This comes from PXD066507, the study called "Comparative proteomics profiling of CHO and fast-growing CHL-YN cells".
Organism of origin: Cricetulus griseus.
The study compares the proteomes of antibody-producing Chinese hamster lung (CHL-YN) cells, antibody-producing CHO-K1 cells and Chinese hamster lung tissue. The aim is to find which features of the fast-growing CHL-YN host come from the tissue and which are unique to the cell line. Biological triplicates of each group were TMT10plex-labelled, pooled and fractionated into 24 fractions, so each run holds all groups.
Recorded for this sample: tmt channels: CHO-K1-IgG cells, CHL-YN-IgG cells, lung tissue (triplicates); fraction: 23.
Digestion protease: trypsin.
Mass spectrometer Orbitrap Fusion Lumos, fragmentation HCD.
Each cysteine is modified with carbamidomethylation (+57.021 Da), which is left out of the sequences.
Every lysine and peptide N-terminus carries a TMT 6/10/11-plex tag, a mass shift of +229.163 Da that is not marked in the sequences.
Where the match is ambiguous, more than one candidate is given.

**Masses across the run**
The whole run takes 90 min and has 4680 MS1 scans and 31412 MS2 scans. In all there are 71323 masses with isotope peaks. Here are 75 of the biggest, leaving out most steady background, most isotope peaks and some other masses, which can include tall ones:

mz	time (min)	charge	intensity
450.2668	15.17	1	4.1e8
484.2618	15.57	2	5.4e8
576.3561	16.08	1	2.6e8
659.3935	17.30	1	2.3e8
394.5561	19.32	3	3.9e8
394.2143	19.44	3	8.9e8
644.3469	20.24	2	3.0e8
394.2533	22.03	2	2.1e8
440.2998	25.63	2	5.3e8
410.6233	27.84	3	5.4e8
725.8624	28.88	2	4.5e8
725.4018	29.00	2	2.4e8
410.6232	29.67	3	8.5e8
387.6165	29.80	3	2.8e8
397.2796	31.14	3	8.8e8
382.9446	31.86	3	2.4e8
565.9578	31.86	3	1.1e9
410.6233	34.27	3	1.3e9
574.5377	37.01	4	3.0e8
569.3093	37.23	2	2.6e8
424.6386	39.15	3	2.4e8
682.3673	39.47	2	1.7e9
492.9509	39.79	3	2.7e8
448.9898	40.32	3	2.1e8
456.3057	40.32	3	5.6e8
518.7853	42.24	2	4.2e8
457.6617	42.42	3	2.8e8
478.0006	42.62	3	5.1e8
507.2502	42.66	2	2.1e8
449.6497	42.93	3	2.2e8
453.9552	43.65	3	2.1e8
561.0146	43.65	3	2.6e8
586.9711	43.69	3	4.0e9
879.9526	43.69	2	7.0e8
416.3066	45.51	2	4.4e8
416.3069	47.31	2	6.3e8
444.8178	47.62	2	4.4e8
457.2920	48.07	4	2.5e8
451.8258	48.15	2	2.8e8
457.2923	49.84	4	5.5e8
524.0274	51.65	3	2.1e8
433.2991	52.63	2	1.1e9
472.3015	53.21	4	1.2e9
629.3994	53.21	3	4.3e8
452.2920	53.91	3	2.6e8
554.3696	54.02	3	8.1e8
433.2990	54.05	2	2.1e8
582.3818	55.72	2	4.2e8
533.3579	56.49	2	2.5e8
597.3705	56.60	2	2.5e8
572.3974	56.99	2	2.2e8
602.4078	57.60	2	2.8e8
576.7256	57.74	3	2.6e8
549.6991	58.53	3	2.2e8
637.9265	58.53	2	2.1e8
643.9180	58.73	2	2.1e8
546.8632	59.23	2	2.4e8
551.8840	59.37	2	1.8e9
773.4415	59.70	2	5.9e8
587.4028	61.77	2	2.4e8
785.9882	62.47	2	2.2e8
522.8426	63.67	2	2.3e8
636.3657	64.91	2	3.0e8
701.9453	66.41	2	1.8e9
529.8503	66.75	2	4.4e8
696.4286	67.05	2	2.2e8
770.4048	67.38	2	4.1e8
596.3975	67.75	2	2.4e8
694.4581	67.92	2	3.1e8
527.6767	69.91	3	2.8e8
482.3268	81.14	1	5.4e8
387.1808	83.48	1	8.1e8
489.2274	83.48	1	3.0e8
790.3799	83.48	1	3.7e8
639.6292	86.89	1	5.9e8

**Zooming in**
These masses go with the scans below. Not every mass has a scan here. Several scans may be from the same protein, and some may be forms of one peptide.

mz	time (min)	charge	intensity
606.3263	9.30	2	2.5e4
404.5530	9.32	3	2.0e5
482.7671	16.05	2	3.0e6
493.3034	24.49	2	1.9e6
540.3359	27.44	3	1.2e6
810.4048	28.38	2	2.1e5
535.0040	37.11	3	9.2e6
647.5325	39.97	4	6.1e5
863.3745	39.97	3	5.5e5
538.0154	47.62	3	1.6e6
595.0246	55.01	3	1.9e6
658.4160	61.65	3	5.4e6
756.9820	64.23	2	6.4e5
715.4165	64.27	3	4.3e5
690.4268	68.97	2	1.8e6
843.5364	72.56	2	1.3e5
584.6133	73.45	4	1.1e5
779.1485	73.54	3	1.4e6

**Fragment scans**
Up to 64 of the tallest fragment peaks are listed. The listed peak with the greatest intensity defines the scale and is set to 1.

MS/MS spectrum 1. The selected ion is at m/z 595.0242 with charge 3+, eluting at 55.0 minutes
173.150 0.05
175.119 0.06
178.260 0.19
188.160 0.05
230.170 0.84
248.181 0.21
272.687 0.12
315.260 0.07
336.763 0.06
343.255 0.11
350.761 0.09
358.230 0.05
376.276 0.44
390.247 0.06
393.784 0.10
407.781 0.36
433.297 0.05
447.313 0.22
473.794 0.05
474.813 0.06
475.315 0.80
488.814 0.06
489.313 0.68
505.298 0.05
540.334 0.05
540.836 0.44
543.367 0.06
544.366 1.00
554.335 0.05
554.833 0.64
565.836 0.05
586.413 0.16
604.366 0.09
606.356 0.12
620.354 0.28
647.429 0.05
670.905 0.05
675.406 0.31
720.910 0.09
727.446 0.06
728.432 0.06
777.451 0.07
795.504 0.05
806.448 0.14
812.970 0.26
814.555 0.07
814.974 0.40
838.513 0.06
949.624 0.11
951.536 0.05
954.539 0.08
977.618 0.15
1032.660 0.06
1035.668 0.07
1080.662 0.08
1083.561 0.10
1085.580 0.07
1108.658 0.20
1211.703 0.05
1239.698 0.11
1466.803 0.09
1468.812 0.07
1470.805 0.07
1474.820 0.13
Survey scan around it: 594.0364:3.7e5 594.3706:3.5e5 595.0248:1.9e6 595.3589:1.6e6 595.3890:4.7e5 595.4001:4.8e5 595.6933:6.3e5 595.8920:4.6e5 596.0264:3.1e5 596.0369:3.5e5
Peak assignments: {"intact tag": 230.170, "y3^2+": 272.687, "a1": 315.260, "b1": 343.255, "b2^2+": 350.761, "y1": 376.276, "b3^2+": 407.781, "y2": 447.313, "b4^2+": 489.313, "y3": 544.366, "b5^2+": 554.833, "b6^2+": 620.354, "y4": 675.406, "y8^2+": 720.910, "y5": 806.448, "b3": 814.555, "a4": 949.624, "b4": 977.618, "a5": 1080.662, "y7": 1083.561, "b5": 1108.658, "a6": 1211.703, "b6": 1239.698}
Possible peptides:
- LKNYMMPAK - 99%

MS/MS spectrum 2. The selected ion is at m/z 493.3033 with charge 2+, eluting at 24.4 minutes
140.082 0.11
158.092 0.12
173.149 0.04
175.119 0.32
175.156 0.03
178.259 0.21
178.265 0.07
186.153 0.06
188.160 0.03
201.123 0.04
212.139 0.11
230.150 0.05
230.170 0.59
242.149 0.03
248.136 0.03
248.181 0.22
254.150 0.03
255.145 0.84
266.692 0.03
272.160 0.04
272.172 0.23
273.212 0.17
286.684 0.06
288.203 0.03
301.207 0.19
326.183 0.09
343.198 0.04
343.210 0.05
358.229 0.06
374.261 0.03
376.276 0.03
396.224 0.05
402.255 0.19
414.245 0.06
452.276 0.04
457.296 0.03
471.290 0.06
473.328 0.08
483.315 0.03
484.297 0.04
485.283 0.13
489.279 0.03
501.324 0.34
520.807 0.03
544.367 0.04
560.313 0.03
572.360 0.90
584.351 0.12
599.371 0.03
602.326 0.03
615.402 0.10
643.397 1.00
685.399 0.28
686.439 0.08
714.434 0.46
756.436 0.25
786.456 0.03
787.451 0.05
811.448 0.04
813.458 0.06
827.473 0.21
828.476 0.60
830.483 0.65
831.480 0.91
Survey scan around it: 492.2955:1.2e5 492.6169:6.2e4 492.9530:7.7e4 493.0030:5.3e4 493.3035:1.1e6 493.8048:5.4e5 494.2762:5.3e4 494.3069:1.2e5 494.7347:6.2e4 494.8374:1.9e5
Peak assignments: {"y1-17": 158.092, "y1": 175.119, "internal TV": 201.123, "intact tag": 230.170, "internal VAA": 242.149, "internal TVA-18": 254.150, "y2-17": 255.145, "internal TVA": 272.160, "y2": 272.172, "a1": 273.212, "b1": 301.207, "y3-17": 326.183, "internal TVAA": 343.198, "y3": 343.210, "a2": 374.261, "b2": 402.255, "y4": 414.245, "a3": 473.328, "b3-18": 483.315, "p-18^2+": 484.297, "y5": 485.283, "b3": 501.324, "a4": 544.367, "b4": 572.360, "y6": 584.351, "a5": 615.402, "b5": 643.397, "y7": 685.399, "a6": 686.439, "b6": 714.434}
Possible peptides:
- ATVAAAPR - 99%

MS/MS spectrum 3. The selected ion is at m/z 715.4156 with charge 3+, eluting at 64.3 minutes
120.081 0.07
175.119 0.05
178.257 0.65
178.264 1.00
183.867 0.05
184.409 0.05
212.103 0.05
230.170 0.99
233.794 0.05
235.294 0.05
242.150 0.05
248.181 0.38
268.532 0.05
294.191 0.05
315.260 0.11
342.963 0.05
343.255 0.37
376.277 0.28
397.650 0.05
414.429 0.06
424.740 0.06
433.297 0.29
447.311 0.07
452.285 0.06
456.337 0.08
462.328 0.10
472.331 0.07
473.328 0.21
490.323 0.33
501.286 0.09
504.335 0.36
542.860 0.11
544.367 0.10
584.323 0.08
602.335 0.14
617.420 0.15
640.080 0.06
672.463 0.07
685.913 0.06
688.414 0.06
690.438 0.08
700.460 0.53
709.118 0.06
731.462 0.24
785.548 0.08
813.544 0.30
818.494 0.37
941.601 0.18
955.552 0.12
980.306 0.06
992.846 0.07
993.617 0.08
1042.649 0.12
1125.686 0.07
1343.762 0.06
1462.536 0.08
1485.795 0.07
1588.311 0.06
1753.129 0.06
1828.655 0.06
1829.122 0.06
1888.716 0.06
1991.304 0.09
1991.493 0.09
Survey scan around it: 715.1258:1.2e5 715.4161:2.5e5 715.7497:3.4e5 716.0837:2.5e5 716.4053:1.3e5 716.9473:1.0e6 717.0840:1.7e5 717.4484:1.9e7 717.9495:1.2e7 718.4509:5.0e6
Peak assignments: {"immonium F": 120.081, "intact tag": 230.170, "internal LAG": 242.150, "a1": 315.260, "b1": 343.255, "y1": 376.277, "y2": 433.297, "internal PLIQ": 452.285, "a2": 462.328, "b2": 490.323, "y3": 504.335, "y4": 617.420, "a4": 672.463, "b4": 700.460, "y5": 731.462, "a5": 785.548, "b5": 813.544, "y6": 818.494, "b6": 941.601, "y7": 955.552, "b7": 1042.649, "b8-64": 1125.686}
Possible peptides:
- LFPLIQTM(ox)HSNLAGK - 99%

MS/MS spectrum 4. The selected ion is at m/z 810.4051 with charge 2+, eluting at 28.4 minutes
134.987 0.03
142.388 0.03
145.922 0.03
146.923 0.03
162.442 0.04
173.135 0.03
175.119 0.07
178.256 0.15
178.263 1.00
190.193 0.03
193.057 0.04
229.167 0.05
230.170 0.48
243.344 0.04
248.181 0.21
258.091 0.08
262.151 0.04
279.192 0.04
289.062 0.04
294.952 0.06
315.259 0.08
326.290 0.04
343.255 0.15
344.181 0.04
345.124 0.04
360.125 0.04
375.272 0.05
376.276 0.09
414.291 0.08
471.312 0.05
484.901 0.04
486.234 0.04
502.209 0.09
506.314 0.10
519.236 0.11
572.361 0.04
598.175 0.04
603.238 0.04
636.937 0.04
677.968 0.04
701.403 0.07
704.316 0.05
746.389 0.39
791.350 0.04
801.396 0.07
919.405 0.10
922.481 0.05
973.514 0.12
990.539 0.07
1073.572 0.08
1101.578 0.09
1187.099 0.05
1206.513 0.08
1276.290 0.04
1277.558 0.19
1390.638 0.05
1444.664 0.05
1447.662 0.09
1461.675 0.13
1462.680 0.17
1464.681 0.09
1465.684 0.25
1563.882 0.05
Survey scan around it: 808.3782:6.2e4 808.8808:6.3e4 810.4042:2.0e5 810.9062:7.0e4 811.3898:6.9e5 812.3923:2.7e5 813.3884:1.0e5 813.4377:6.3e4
Peak assignments: {"y1": 175.119, "intact tag": 230.170, "y2": 262.151, "a1": 315.259, "b1": 343.255, "internal PCS": 345.124, "b2": 414.291, "b3": 471.312, "y4-17": 502.209, "y4": 519.236, "b4": 572.361, "b5": 701.403, "y6": 704.316, "y7": 791.350, "p-18^2+": 801.396, "y8": 919.405, "b8": 973.514, "b9": 1101.578, "y11": 1206.513, "y12": 1277.558}
Possible peptides:
- LAGTEQSGQPCSR - 99%

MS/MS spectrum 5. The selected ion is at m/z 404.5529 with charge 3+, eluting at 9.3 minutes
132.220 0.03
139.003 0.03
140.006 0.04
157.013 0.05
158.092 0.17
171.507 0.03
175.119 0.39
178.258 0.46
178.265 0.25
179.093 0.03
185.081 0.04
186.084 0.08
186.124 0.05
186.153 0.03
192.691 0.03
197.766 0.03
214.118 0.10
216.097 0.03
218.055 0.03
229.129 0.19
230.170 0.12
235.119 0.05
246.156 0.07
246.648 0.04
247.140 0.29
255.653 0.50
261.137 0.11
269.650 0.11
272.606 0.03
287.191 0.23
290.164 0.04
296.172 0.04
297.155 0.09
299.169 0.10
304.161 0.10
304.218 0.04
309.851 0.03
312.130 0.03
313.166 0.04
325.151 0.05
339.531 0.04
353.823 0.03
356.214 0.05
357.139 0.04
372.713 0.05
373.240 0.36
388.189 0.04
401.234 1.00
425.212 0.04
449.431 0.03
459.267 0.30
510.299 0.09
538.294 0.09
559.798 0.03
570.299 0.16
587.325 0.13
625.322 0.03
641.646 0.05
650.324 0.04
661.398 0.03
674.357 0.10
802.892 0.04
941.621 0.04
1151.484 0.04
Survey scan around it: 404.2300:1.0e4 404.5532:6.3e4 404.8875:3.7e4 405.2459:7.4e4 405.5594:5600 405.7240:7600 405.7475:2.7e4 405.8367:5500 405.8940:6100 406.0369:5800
Peak assignments: {"y1-17": 158.092, "y1": 175.119, "internal GGV": 214.118, "internal SQ": 216.097, "y2-17": 229.129, "intact tag": 230.170, "y2": 246.156, "b3-17^2+": 261.137, "b3^2+": 269.650, "b1": 287.191, "b4-18^2+": 304.161, "b4^2+": 313.166, "a2": 373.240, "b2": 401.234, "b7-18^2+": 425.212, "y5": 459.267, "a3": 510.299, "b3": 538.294, "y6-17": 570.299, "y6": 587.325, "b4": 625.322, "y7": 674.357}
Possible peptides:
- GNHSQGGVAR - 99%

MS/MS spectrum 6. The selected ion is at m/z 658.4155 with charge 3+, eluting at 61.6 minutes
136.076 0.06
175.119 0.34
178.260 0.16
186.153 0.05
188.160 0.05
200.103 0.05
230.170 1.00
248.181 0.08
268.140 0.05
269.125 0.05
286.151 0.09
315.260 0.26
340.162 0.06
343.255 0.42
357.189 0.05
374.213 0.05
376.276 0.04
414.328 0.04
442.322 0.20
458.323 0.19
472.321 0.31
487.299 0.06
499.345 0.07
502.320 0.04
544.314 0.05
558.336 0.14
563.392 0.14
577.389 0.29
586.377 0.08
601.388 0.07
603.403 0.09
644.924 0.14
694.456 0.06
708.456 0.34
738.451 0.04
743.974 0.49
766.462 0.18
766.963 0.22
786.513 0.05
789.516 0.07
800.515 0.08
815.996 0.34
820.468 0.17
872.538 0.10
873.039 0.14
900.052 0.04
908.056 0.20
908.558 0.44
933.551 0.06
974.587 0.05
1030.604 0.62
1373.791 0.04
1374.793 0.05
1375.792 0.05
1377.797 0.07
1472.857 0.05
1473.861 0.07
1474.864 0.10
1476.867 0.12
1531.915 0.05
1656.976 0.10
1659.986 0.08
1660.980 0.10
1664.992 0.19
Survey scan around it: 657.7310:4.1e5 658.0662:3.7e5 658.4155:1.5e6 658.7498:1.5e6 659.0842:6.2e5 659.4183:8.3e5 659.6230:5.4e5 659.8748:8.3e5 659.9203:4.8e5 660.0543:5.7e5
Peak assignments: {"immonium Y": 136.076, "y1": 175.119, "internal AQ": 200.103, "intact tag": 230.170, "y2-17": 286.151, "a1": 315.260, "b1": 343.255, "y3-17": 357.189, "y3": 374.213, "a2": 414.328, "b2": 442.322, "b5^2+": 472.321, "y4": 487.299, "b3": 499.345, "internal GSK": 502.320, "internal PLYVA": 544.314, "y5": 558.336, "b7^2+": 577.389, "b4": 586.377, "internal VGSK": 601.388, "b9^2+": 708.456, "b10^2+": 743.974, "y12^2+": 766.462, "y12^2+ iso1": 766.963, "b11^2+": 800.515, "y13^2+": 815.996, "y7": 820.468, "y8": 933.551, "y9": 1030.604, "y12": 1531.915}
Possible peptides:
- IVGSKPLYVALAQR - 99%

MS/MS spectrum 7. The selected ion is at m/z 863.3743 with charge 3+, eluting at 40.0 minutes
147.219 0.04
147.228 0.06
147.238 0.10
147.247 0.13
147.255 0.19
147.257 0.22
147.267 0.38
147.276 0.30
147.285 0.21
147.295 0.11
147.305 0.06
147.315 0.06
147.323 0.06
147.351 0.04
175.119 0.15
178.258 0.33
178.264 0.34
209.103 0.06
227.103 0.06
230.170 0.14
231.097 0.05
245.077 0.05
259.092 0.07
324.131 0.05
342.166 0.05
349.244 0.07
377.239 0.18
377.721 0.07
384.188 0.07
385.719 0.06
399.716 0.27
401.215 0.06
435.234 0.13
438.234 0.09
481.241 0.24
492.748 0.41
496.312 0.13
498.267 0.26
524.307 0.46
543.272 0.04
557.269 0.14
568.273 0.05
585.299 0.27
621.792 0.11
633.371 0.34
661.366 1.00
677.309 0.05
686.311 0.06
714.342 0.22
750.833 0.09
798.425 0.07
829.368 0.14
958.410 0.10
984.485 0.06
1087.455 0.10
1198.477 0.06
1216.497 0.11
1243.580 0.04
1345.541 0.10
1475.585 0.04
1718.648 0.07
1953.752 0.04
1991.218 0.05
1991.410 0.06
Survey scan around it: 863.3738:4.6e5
Peak assignments: {"y1": 175.119, "internal HA": 209.103, "internal PE": 227.103, "intact tag": 230.170, "internal EE-28": 231.097, "internal DE": 245.077, "internal EE": 259.092, "internal HAD": 324.131, "a1": 349.244, "b1": 377.239, "y3-17": 384.188, "b4^2+": 399.716, "y3": 401.215, "b5^2+": 435.234, "y4-17": 481.241, "b6^2+": 492.748, "a2": 496.312, "y4": 498.267, "b2": 524.307, "b7^2+": 557.269, "y5-17": 568.273, "y5": 585.299, "b8^2+": 621.792, "a3": 633.371, "b3": 661.366, "b9-18^2+": 677.309, "b9^2+": 686.311, "y6": 714.342, "b10^2+": 750.833, "b4": 798.425, "y7": 829.368, "y8": 958.410, "b6": 984.485, "y9": 1087.455, "y10-18": 1198.477, "y10": 1216.497, "y11": 1345.541, "y14": 1718.648}
Possible peptides:
- FFHHADEEEEEEDESPPER selected as M+1 - 99%

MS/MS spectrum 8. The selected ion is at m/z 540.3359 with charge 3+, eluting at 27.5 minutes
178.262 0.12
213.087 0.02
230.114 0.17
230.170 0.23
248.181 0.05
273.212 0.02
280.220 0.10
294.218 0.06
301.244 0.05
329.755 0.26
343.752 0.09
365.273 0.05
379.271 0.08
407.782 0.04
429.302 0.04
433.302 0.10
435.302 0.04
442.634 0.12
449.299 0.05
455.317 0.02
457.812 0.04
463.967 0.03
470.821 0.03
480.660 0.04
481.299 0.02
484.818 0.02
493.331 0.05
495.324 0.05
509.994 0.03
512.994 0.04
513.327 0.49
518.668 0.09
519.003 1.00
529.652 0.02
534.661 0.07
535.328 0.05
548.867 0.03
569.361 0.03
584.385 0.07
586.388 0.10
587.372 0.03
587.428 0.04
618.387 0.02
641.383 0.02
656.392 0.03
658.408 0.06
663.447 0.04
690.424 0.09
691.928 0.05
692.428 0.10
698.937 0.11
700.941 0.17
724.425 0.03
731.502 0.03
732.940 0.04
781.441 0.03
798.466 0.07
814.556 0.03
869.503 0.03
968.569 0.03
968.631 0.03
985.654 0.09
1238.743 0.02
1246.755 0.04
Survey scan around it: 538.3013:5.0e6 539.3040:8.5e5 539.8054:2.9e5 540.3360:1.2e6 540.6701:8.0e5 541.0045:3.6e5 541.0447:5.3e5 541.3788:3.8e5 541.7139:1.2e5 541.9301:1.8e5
Peak assignments: {"y2-17": 213.087, "y2": 230.114, "intact tag": 230.170, "b1^2+": 294.218, "b2^2+": 343.752, "b3^2+": 379.271, "b4^2+": 407.782, "b5^2+": 481.299, "p-64^3+": 519.003, "p-17^3+": 534.661, "y3-18": 569.361, "y3": 587.372, "b1": 587.428, "y4-17": 641.383, "y4": 658.408, "y6-64": 798.466, "b4": 814.556, "y7-64": 869.503, "y8-64": 968.569, "b6-64": 968.631}
Possible peptides:
- KVAGM(ox)AKPN - 90%

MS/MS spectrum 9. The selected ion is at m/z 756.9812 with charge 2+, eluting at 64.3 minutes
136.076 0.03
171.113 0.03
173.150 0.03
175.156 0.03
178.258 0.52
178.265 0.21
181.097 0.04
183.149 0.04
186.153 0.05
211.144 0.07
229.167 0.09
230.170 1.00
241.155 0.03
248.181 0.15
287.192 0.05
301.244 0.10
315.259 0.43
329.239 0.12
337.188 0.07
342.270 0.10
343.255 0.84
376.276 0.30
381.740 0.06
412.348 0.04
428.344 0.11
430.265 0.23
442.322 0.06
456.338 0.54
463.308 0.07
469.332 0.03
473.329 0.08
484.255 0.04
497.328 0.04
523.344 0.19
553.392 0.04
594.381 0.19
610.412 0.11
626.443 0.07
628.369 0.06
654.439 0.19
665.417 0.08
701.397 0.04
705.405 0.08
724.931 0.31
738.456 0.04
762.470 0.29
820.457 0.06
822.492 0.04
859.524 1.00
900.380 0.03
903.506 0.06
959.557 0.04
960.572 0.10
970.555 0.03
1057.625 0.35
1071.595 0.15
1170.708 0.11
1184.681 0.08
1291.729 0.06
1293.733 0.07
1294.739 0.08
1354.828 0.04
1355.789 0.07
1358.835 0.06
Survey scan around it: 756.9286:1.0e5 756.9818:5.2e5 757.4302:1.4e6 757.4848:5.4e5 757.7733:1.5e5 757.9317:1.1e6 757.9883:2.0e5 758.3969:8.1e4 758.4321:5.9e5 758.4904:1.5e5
Peak assignments: {"internal LP-28": 183.149, "internal LP": 211.144, "intact tag": 230.170, "a1": 315.259, "internal PPAA": 337.188, "b1": 343.255, "y1": 376.276, "y5^2+": 381.740, "a2": 428.344, "y6^2+": 430.265, "b2": 456.338, "internal PPAAF": 484.255, "y2": 523.344, "b3": 553.392, "y3": 594.381, "a4": 626.443, "b4": 654.439, "y4": 665.417, "y5": 762.470, "y6": 859.524, "y7": 960.572, "y8": 1057.625, "y9": 1170.708}
Possible peptides:
- ILPTPPAAFK - 99%

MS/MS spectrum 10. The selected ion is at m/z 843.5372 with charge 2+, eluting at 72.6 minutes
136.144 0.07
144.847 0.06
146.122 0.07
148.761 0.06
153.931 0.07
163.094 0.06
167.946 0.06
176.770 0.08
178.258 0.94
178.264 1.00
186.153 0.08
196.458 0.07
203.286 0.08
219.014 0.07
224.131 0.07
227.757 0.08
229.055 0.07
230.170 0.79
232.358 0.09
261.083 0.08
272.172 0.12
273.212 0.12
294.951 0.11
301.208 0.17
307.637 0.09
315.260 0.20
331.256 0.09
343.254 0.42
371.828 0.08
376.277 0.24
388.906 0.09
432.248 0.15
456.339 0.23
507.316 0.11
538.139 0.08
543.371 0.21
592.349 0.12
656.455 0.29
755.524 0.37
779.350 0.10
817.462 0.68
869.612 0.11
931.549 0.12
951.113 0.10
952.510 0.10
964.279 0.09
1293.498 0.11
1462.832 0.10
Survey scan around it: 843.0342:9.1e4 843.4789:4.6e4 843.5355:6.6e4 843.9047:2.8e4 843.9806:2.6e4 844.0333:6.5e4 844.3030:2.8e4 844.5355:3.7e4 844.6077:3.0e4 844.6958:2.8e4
Peak assignments: {"intact tag": 230.170, "a1": 315.260, "b1": 343.254, "y1": 376.277, "b2": 456.339, "b3": 543.371, "y3": 592.349, "b4": 656.455, "b5": 755.524, "y5": 817.462}
Possible peptides:
- ILSLVIPQSEK selected as M+1 - 99%

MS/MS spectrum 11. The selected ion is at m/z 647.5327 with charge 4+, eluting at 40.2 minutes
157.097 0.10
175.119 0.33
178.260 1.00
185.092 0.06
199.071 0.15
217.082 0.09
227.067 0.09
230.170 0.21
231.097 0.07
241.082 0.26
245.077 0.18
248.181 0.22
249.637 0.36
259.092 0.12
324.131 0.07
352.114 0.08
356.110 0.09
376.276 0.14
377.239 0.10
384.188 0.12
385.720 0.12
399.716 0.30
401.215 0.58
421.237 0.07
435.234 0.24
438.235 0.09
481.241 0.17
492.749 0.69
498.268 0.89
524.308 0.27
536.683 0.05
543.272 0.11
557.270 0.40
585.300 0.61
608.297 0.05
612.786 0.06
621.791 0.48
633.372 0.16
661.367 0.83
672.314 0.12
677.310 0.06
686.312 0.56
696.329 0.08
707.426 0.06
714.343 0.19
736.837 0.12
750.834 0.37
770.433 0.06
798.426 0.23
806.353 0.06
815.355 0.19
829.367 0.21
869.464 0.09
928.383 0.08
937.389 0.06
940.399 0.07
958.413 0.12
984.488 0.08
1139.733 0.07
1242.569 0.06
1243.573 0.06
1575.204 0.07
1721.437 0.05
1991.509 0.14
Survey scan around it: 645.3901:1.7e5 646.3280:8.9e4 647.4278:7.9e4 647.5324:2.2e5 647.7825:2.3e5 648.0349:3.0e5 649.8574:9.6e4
Peak assignments: {"internal SP-28": 157.097, "y1": 175.119, "internal SP": 185.092, "internal ES-18": 199.071, "internal ES": 217.082, "internal DE-18": 227.067, "intact tag": 230.170, "internal EE-28": 231.097, "internal EE-18": 241.082, "internal DE": 245.077, "y4^2+": 249.637, "internal EE": 259.092, "internal HAD": 324.131, "b1": 377.239, "y3-17": 384.188, "b4^2+": 399.716, "y3": 401.215, "b5^2+": 435.234, "y4-17": 481.241, "b6^2+": 492.749, "y4": 498.268, "b2": 524.308, "b7^2+": 557.270, "y5": 585.300, "b8-18^2+": 612.786, "b8^2+": 621.791, "a3": 633.372, "b3": 661.367, "b9-18^2+": 677.310, "b9^2+": 686.312, "y6-18": 696.329, "y6": 714.343, "b10^2+": 750.834, "a4": 770.433, "b4": 798.426, "b11-18^2+": 806.353, "b11^2+": 815.355, "y7": 829.367, "b5": 869.464, "b13-18^2+": 928.383, "b13^2+": 937.389, "y8-18": 940.399, "y8": 958.413, "b6": 984.488, "b8": 1242.569, "b8 iso1": 1243.573}
Possible peptides:
- FFHHADEEEEEEDESPPER - 99%

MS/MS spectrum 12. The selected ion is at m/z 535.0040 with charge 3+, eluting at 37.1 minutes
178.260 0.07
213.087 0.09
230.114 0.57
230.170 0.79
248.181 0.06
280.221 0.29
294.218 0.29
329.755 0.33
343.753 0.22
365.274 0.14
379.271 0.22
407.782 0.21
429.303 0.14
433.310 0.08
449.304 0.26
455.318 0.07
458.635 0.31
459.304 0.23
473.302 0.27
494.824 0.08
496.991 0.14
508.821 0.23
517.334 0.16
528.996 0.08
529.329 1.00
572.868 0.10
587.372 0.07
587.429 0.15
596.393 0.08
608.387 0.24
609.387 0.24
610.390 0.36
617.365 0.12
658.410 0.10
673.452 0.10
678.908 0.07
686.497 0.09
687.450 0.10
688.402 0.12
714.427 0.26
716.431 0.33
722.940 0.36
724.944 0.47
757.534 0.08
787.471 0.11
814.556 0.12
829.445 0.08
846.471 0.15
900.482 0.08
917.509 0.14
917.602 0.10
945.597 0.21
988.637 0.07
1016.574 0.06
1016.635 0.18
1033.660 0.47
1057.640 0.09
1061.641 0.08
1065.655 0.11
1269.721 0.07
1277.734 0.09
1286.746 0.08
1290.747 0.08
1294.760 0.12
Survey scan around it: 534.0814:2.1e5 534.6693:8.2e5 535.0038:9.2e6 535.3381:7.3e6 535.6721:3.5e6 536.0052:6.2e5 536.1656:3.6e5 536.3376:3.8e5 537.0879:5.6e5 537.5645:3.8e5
Against scan 8, this peptide measures about 16.00 Da lighter. The peaks in common include scan 8's b1^2+, b2^2+, b3^2+, b4, b4^2+, y2, y3 and y4. Moved by the same mass, divided by the ion's charge: scan 8's b5^2+ to 473.302.
Peak assignments: {"y2-17": 213.087, "y2": 230.114, "intact tag": 230.170, "b1^2+": 294.218, "b2^2+": 343.753, "b3^2+": 379.271, "b4^2+": 407.782, "b5^2+": 473.302, "b6^2+": 508.821, "p-18^3+": 528.996, "p-17^3+": 529.329, "y3": 587.372, "b1": 587.429, "internal GMAK": 617.365, "y4": 658.410, "b2": 686.497, "b7^2+": 687.450, "b3": 757.534, "b4": 814.556, "y6-17": 829.445, "y6": 846.471, "y7-17": 900.482, "y7": 917.509, "a5": 917.602, "b5": 945.597, "a6": 988.637, "y8": 1016.574, "b6": 1016.635}
Possible peptides:
- KVAGMAKPN - 99%

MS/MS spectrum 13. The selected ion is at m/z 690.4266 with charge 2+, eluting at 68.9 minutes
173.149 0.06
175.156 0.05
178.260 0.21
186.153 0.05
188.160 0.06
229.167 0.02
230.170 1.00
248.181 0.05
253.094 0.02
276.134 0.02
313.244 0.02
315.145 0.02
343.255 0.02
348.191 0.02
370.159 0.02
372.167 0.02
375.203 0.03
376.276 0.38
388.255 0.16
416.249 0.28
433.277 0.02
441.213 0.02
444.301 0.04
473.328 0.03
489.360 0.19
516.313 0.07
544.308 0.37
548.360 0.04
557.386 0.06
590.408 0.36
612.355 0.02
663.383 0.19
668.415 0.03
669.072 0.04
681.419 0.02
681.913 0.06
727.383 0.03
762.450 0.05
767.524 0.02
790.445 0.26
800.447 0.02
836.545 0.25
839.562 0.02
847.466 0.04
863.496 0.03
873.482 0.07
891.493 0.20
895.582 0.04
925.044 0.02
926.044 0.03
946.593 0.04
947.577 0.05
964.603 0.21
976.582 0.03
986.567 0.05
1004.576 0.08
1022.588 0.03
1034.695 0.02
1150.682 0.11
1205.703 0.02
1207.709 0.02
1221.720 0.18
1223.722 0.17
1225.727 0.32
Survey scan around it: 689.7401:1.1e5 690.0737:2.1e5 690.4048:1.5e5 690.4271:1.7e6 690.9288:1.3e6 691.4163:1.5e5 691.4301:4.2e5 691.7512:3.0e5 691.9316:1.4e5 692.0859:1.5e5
Peak assignments: {"intact tag": 230.170, "internal QF": 276.134, "internal FVT": 348.191, "internal QFV": 375.203, "y1": 376.276, "a1": 388.255, "b1": 416.249, "y2": 489.360, "a2": 516.313, "b2": 544.308, "y3": 590.408, "a3": 663.383, "p-18^2+": 681.419, "p-17^2+": 681.913, "a4": 762.450, "b4": 790.445, "y5": 836.545, "a5": 863.496, "b5-18": 873.482, "b5": 891.493, "y6-18": 946.593, "y6-17": 947.577, "y6": 964.603, "a6": 976.582, "b6-18": 986.567, "b6": 1004.576}
Possible peptides:
- WQFVTLK - 95%

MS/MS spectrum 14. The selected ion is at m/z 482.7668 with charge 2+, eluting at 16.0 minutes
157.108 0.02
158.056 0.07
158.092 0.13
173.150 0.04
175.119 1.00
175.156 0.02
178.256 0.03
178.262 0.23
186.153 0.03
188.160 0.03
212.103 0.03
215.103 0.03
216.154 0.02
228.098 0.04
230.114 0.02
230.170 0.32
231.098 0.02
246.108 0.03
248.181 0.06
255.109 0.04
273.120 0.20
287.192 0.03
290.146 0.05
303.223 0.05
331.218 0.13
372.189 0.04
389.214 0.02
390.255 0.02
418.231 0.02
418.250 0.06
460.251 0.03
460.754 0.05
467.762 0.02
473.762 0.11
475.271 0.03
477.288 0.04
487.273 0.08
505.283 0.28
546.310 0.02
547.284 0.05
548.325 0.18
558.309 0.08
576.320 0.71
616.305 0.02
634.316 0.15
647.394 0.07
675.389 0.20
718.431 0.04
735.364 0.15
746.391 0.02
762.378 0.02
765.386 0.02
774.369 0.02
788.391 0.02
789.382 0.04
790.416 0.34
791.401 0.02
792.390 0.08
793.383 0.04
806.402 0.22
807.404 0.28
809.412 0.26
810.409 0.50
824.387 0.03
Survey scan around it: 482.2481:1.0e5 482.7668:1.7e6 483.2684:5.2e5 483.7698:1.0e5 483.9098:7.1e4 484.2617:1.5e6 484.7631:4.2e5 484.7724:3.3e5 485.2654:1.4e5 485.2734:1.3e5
Peak assignments: {"y1-18": 157.108, "y1-17": 158.092, "y1": 175.119, "internal VD": 215.103, "internal SSA-18": 228.098, "intact tag": 230.170, "internal SSA": 246.108, "y2-17": 273.120, "y2": 290.146, "a1": 303.223, "b1": 331.218, "y3-17": 372.189, "y3": 389.214, "a2": 390.255, "b2": 418.250, "y4": 460.251, "p-18^2+": 473.762, "a3": 477.288, "b3-18": 487.273, "b3": 505.283, "y5": 547.284, "a4": 548.325, "b4-18": 558.309, "b4": 576.320, "y6-18": 616.305, "y6": 634.316, "a5": 647.394, "b5": 675.389, "b6": 790.416}
Possible peptides:
- TSSAVDR - 99%

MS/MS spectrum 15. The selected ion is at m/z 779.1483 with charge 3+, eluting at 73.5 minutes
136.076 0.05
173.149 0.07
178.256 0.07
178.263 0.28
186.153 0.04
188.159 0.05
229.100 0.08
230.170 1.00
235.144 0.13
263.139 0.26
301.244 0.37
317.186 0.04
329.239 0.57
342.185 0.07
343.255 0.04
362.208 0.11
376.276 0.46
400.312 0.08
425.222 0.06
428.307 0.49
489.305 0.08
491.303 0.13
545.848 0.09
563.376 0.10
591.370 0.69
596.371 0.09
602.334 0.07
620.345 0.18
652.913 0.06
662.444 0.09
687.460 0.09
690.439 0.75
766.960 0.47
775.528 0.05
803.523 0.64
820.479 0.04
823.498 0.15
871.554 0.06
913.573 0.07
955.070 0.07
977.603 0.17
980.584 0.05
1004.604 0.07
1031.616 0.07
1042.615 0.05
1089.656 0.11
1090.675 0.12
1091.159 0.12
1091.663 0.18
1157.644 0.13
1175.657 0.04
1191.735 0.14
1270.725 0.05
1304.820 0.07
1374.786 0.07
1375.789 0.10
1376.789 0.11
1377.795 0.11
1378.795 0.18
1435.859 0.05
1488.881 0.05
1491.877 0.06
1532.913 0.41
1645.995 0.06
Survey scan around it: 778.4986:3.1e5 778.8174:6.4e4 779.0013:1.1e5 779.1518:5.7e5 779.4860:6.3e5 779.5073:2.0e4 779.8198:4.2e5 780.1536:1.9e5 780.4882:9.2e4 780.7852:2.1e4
Peak assignments: {"immonium Y": 136.076, "internal PM": 229.100, "intact tag": 230.170, "internal VY-28": 235.144, "internal VY": 263.139, "a1": 301.244, "b1": 329.239, "internal LPM": 342.185, "internal VYV": 362.208, "y1": 376.276, "a2": 400.312, "b2": 428.307, "y4^2+": 489.305, "y2": 491.303, "y5^2+": 545.848, "a3": 563.376, "b3": 591.370, "y6^2+": 596.371, "y3-18": 602.334, "y3": 620.345, "y7^2+": 652.913, "a4": 662.444, "b4": 690.439, "y9^2+": 766.960, "a5": 775.528, "b5": 803.523, "y10^2+": 823.498, "internal PMLTIK": 913.573, "y4": 977.603, "b13^2+": 980.584, "b7": 1031.616, "y6": 1191.735, "y7": 1304.820, "y8": 1435.859, "y9": 1532.913, "y10": 1645.995}
Possible peptides:
- VVYVLPMLTIKEDK - 99%

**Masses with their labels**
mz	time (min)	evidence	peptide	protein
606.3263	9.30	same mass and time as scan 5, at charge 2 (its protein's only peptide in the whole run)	GNHSQGGVAR	N4bp2 (rests on one peptide)
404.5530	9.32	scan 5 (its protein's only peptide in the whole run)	GNHSQGGVAR	N4bp2 (rests on one peptide)
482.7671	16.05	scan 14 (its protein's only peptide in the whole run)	TSSAVDR	MAU2 chromatid cohesion factor homolog (A0A061IQY6) (rests on one peptide)
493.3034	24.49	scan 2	ATVAAAPR	Pabpc4
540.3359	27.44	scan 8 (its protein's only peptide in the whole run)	KVAGM(ox)AKPN	Fabp4 (rests on one peptide)
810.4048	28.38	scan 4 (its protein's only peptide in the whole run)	LAGTEQSGQPCSR	Bridge-like lipid transfer protein family member 2 (A0A8C2LIJ5) (rests on one peptide)
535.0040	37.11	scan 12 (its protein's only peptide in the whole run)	KVAGMAKPN	Fabp4 (rests on one peptide)
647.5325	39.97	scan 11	FFHHADEEEEEEDESPPER	Ppip5k2
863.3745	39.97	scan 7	FFHHADEEEEEEDESPPER selected as M+1	Ppip5k2
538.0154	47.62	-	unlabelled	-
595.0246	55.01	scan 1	LKNYMMPAK	Lars1
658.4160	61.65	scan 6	IVGSKPLYVALAQR	Pabpc4
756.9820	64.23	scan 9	ILPTPPAAFK	Ppip5k2
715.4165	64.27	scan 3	LFPLIQTM(ox)HSNLAGK	Pabpc4
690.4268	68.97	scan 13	WQFVTLK	Lars1
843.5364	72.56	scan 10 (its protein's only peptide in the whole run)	ILSLVIPQSEK selected as M+1	Bridge-like lipid transfer protein family member 2 (A0A8C2LIJ5) (rests on one peptide)
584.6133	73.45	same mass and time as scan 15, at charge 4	VVYVLPMLTIKEDK	Lars1
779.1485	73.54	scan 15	VVYVLPMLTIKEDK	Lars1

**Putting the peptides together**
- Scans 1, 13 and 15: 3 peptides of Leucine--tRNA ligase, cytoplasmic (Lars1, A0A9J7JD54). These scans cover residues 222-228, 373-386 and 915-923 of its 1178 residues.
- Scans 2, 3 and 6: 3 peptides of Polyadenylate-binding protein (Pabpc4, A0A8C2MFB6). These scans cover residues 357-370, 526-533 and 590-604 of its 663 residues.
- Scans 4 and 10: 2 peptides of Bridge-like lipid transfer protein family member 2 (LOC100761624, A0A8C2LIJ5). These scans cover residues 545-555 and 1045-1057 of its 2234 residues.
- Scans 7, 9 and 11: 2 peptides of Inositol hexakisphosphate and diphosphoinositol-pentakisphosphate kinase (Ppip5k2, A0A8C2LI77). These scans cover residues 24-42 and 1188-1197 of its 1242 residues.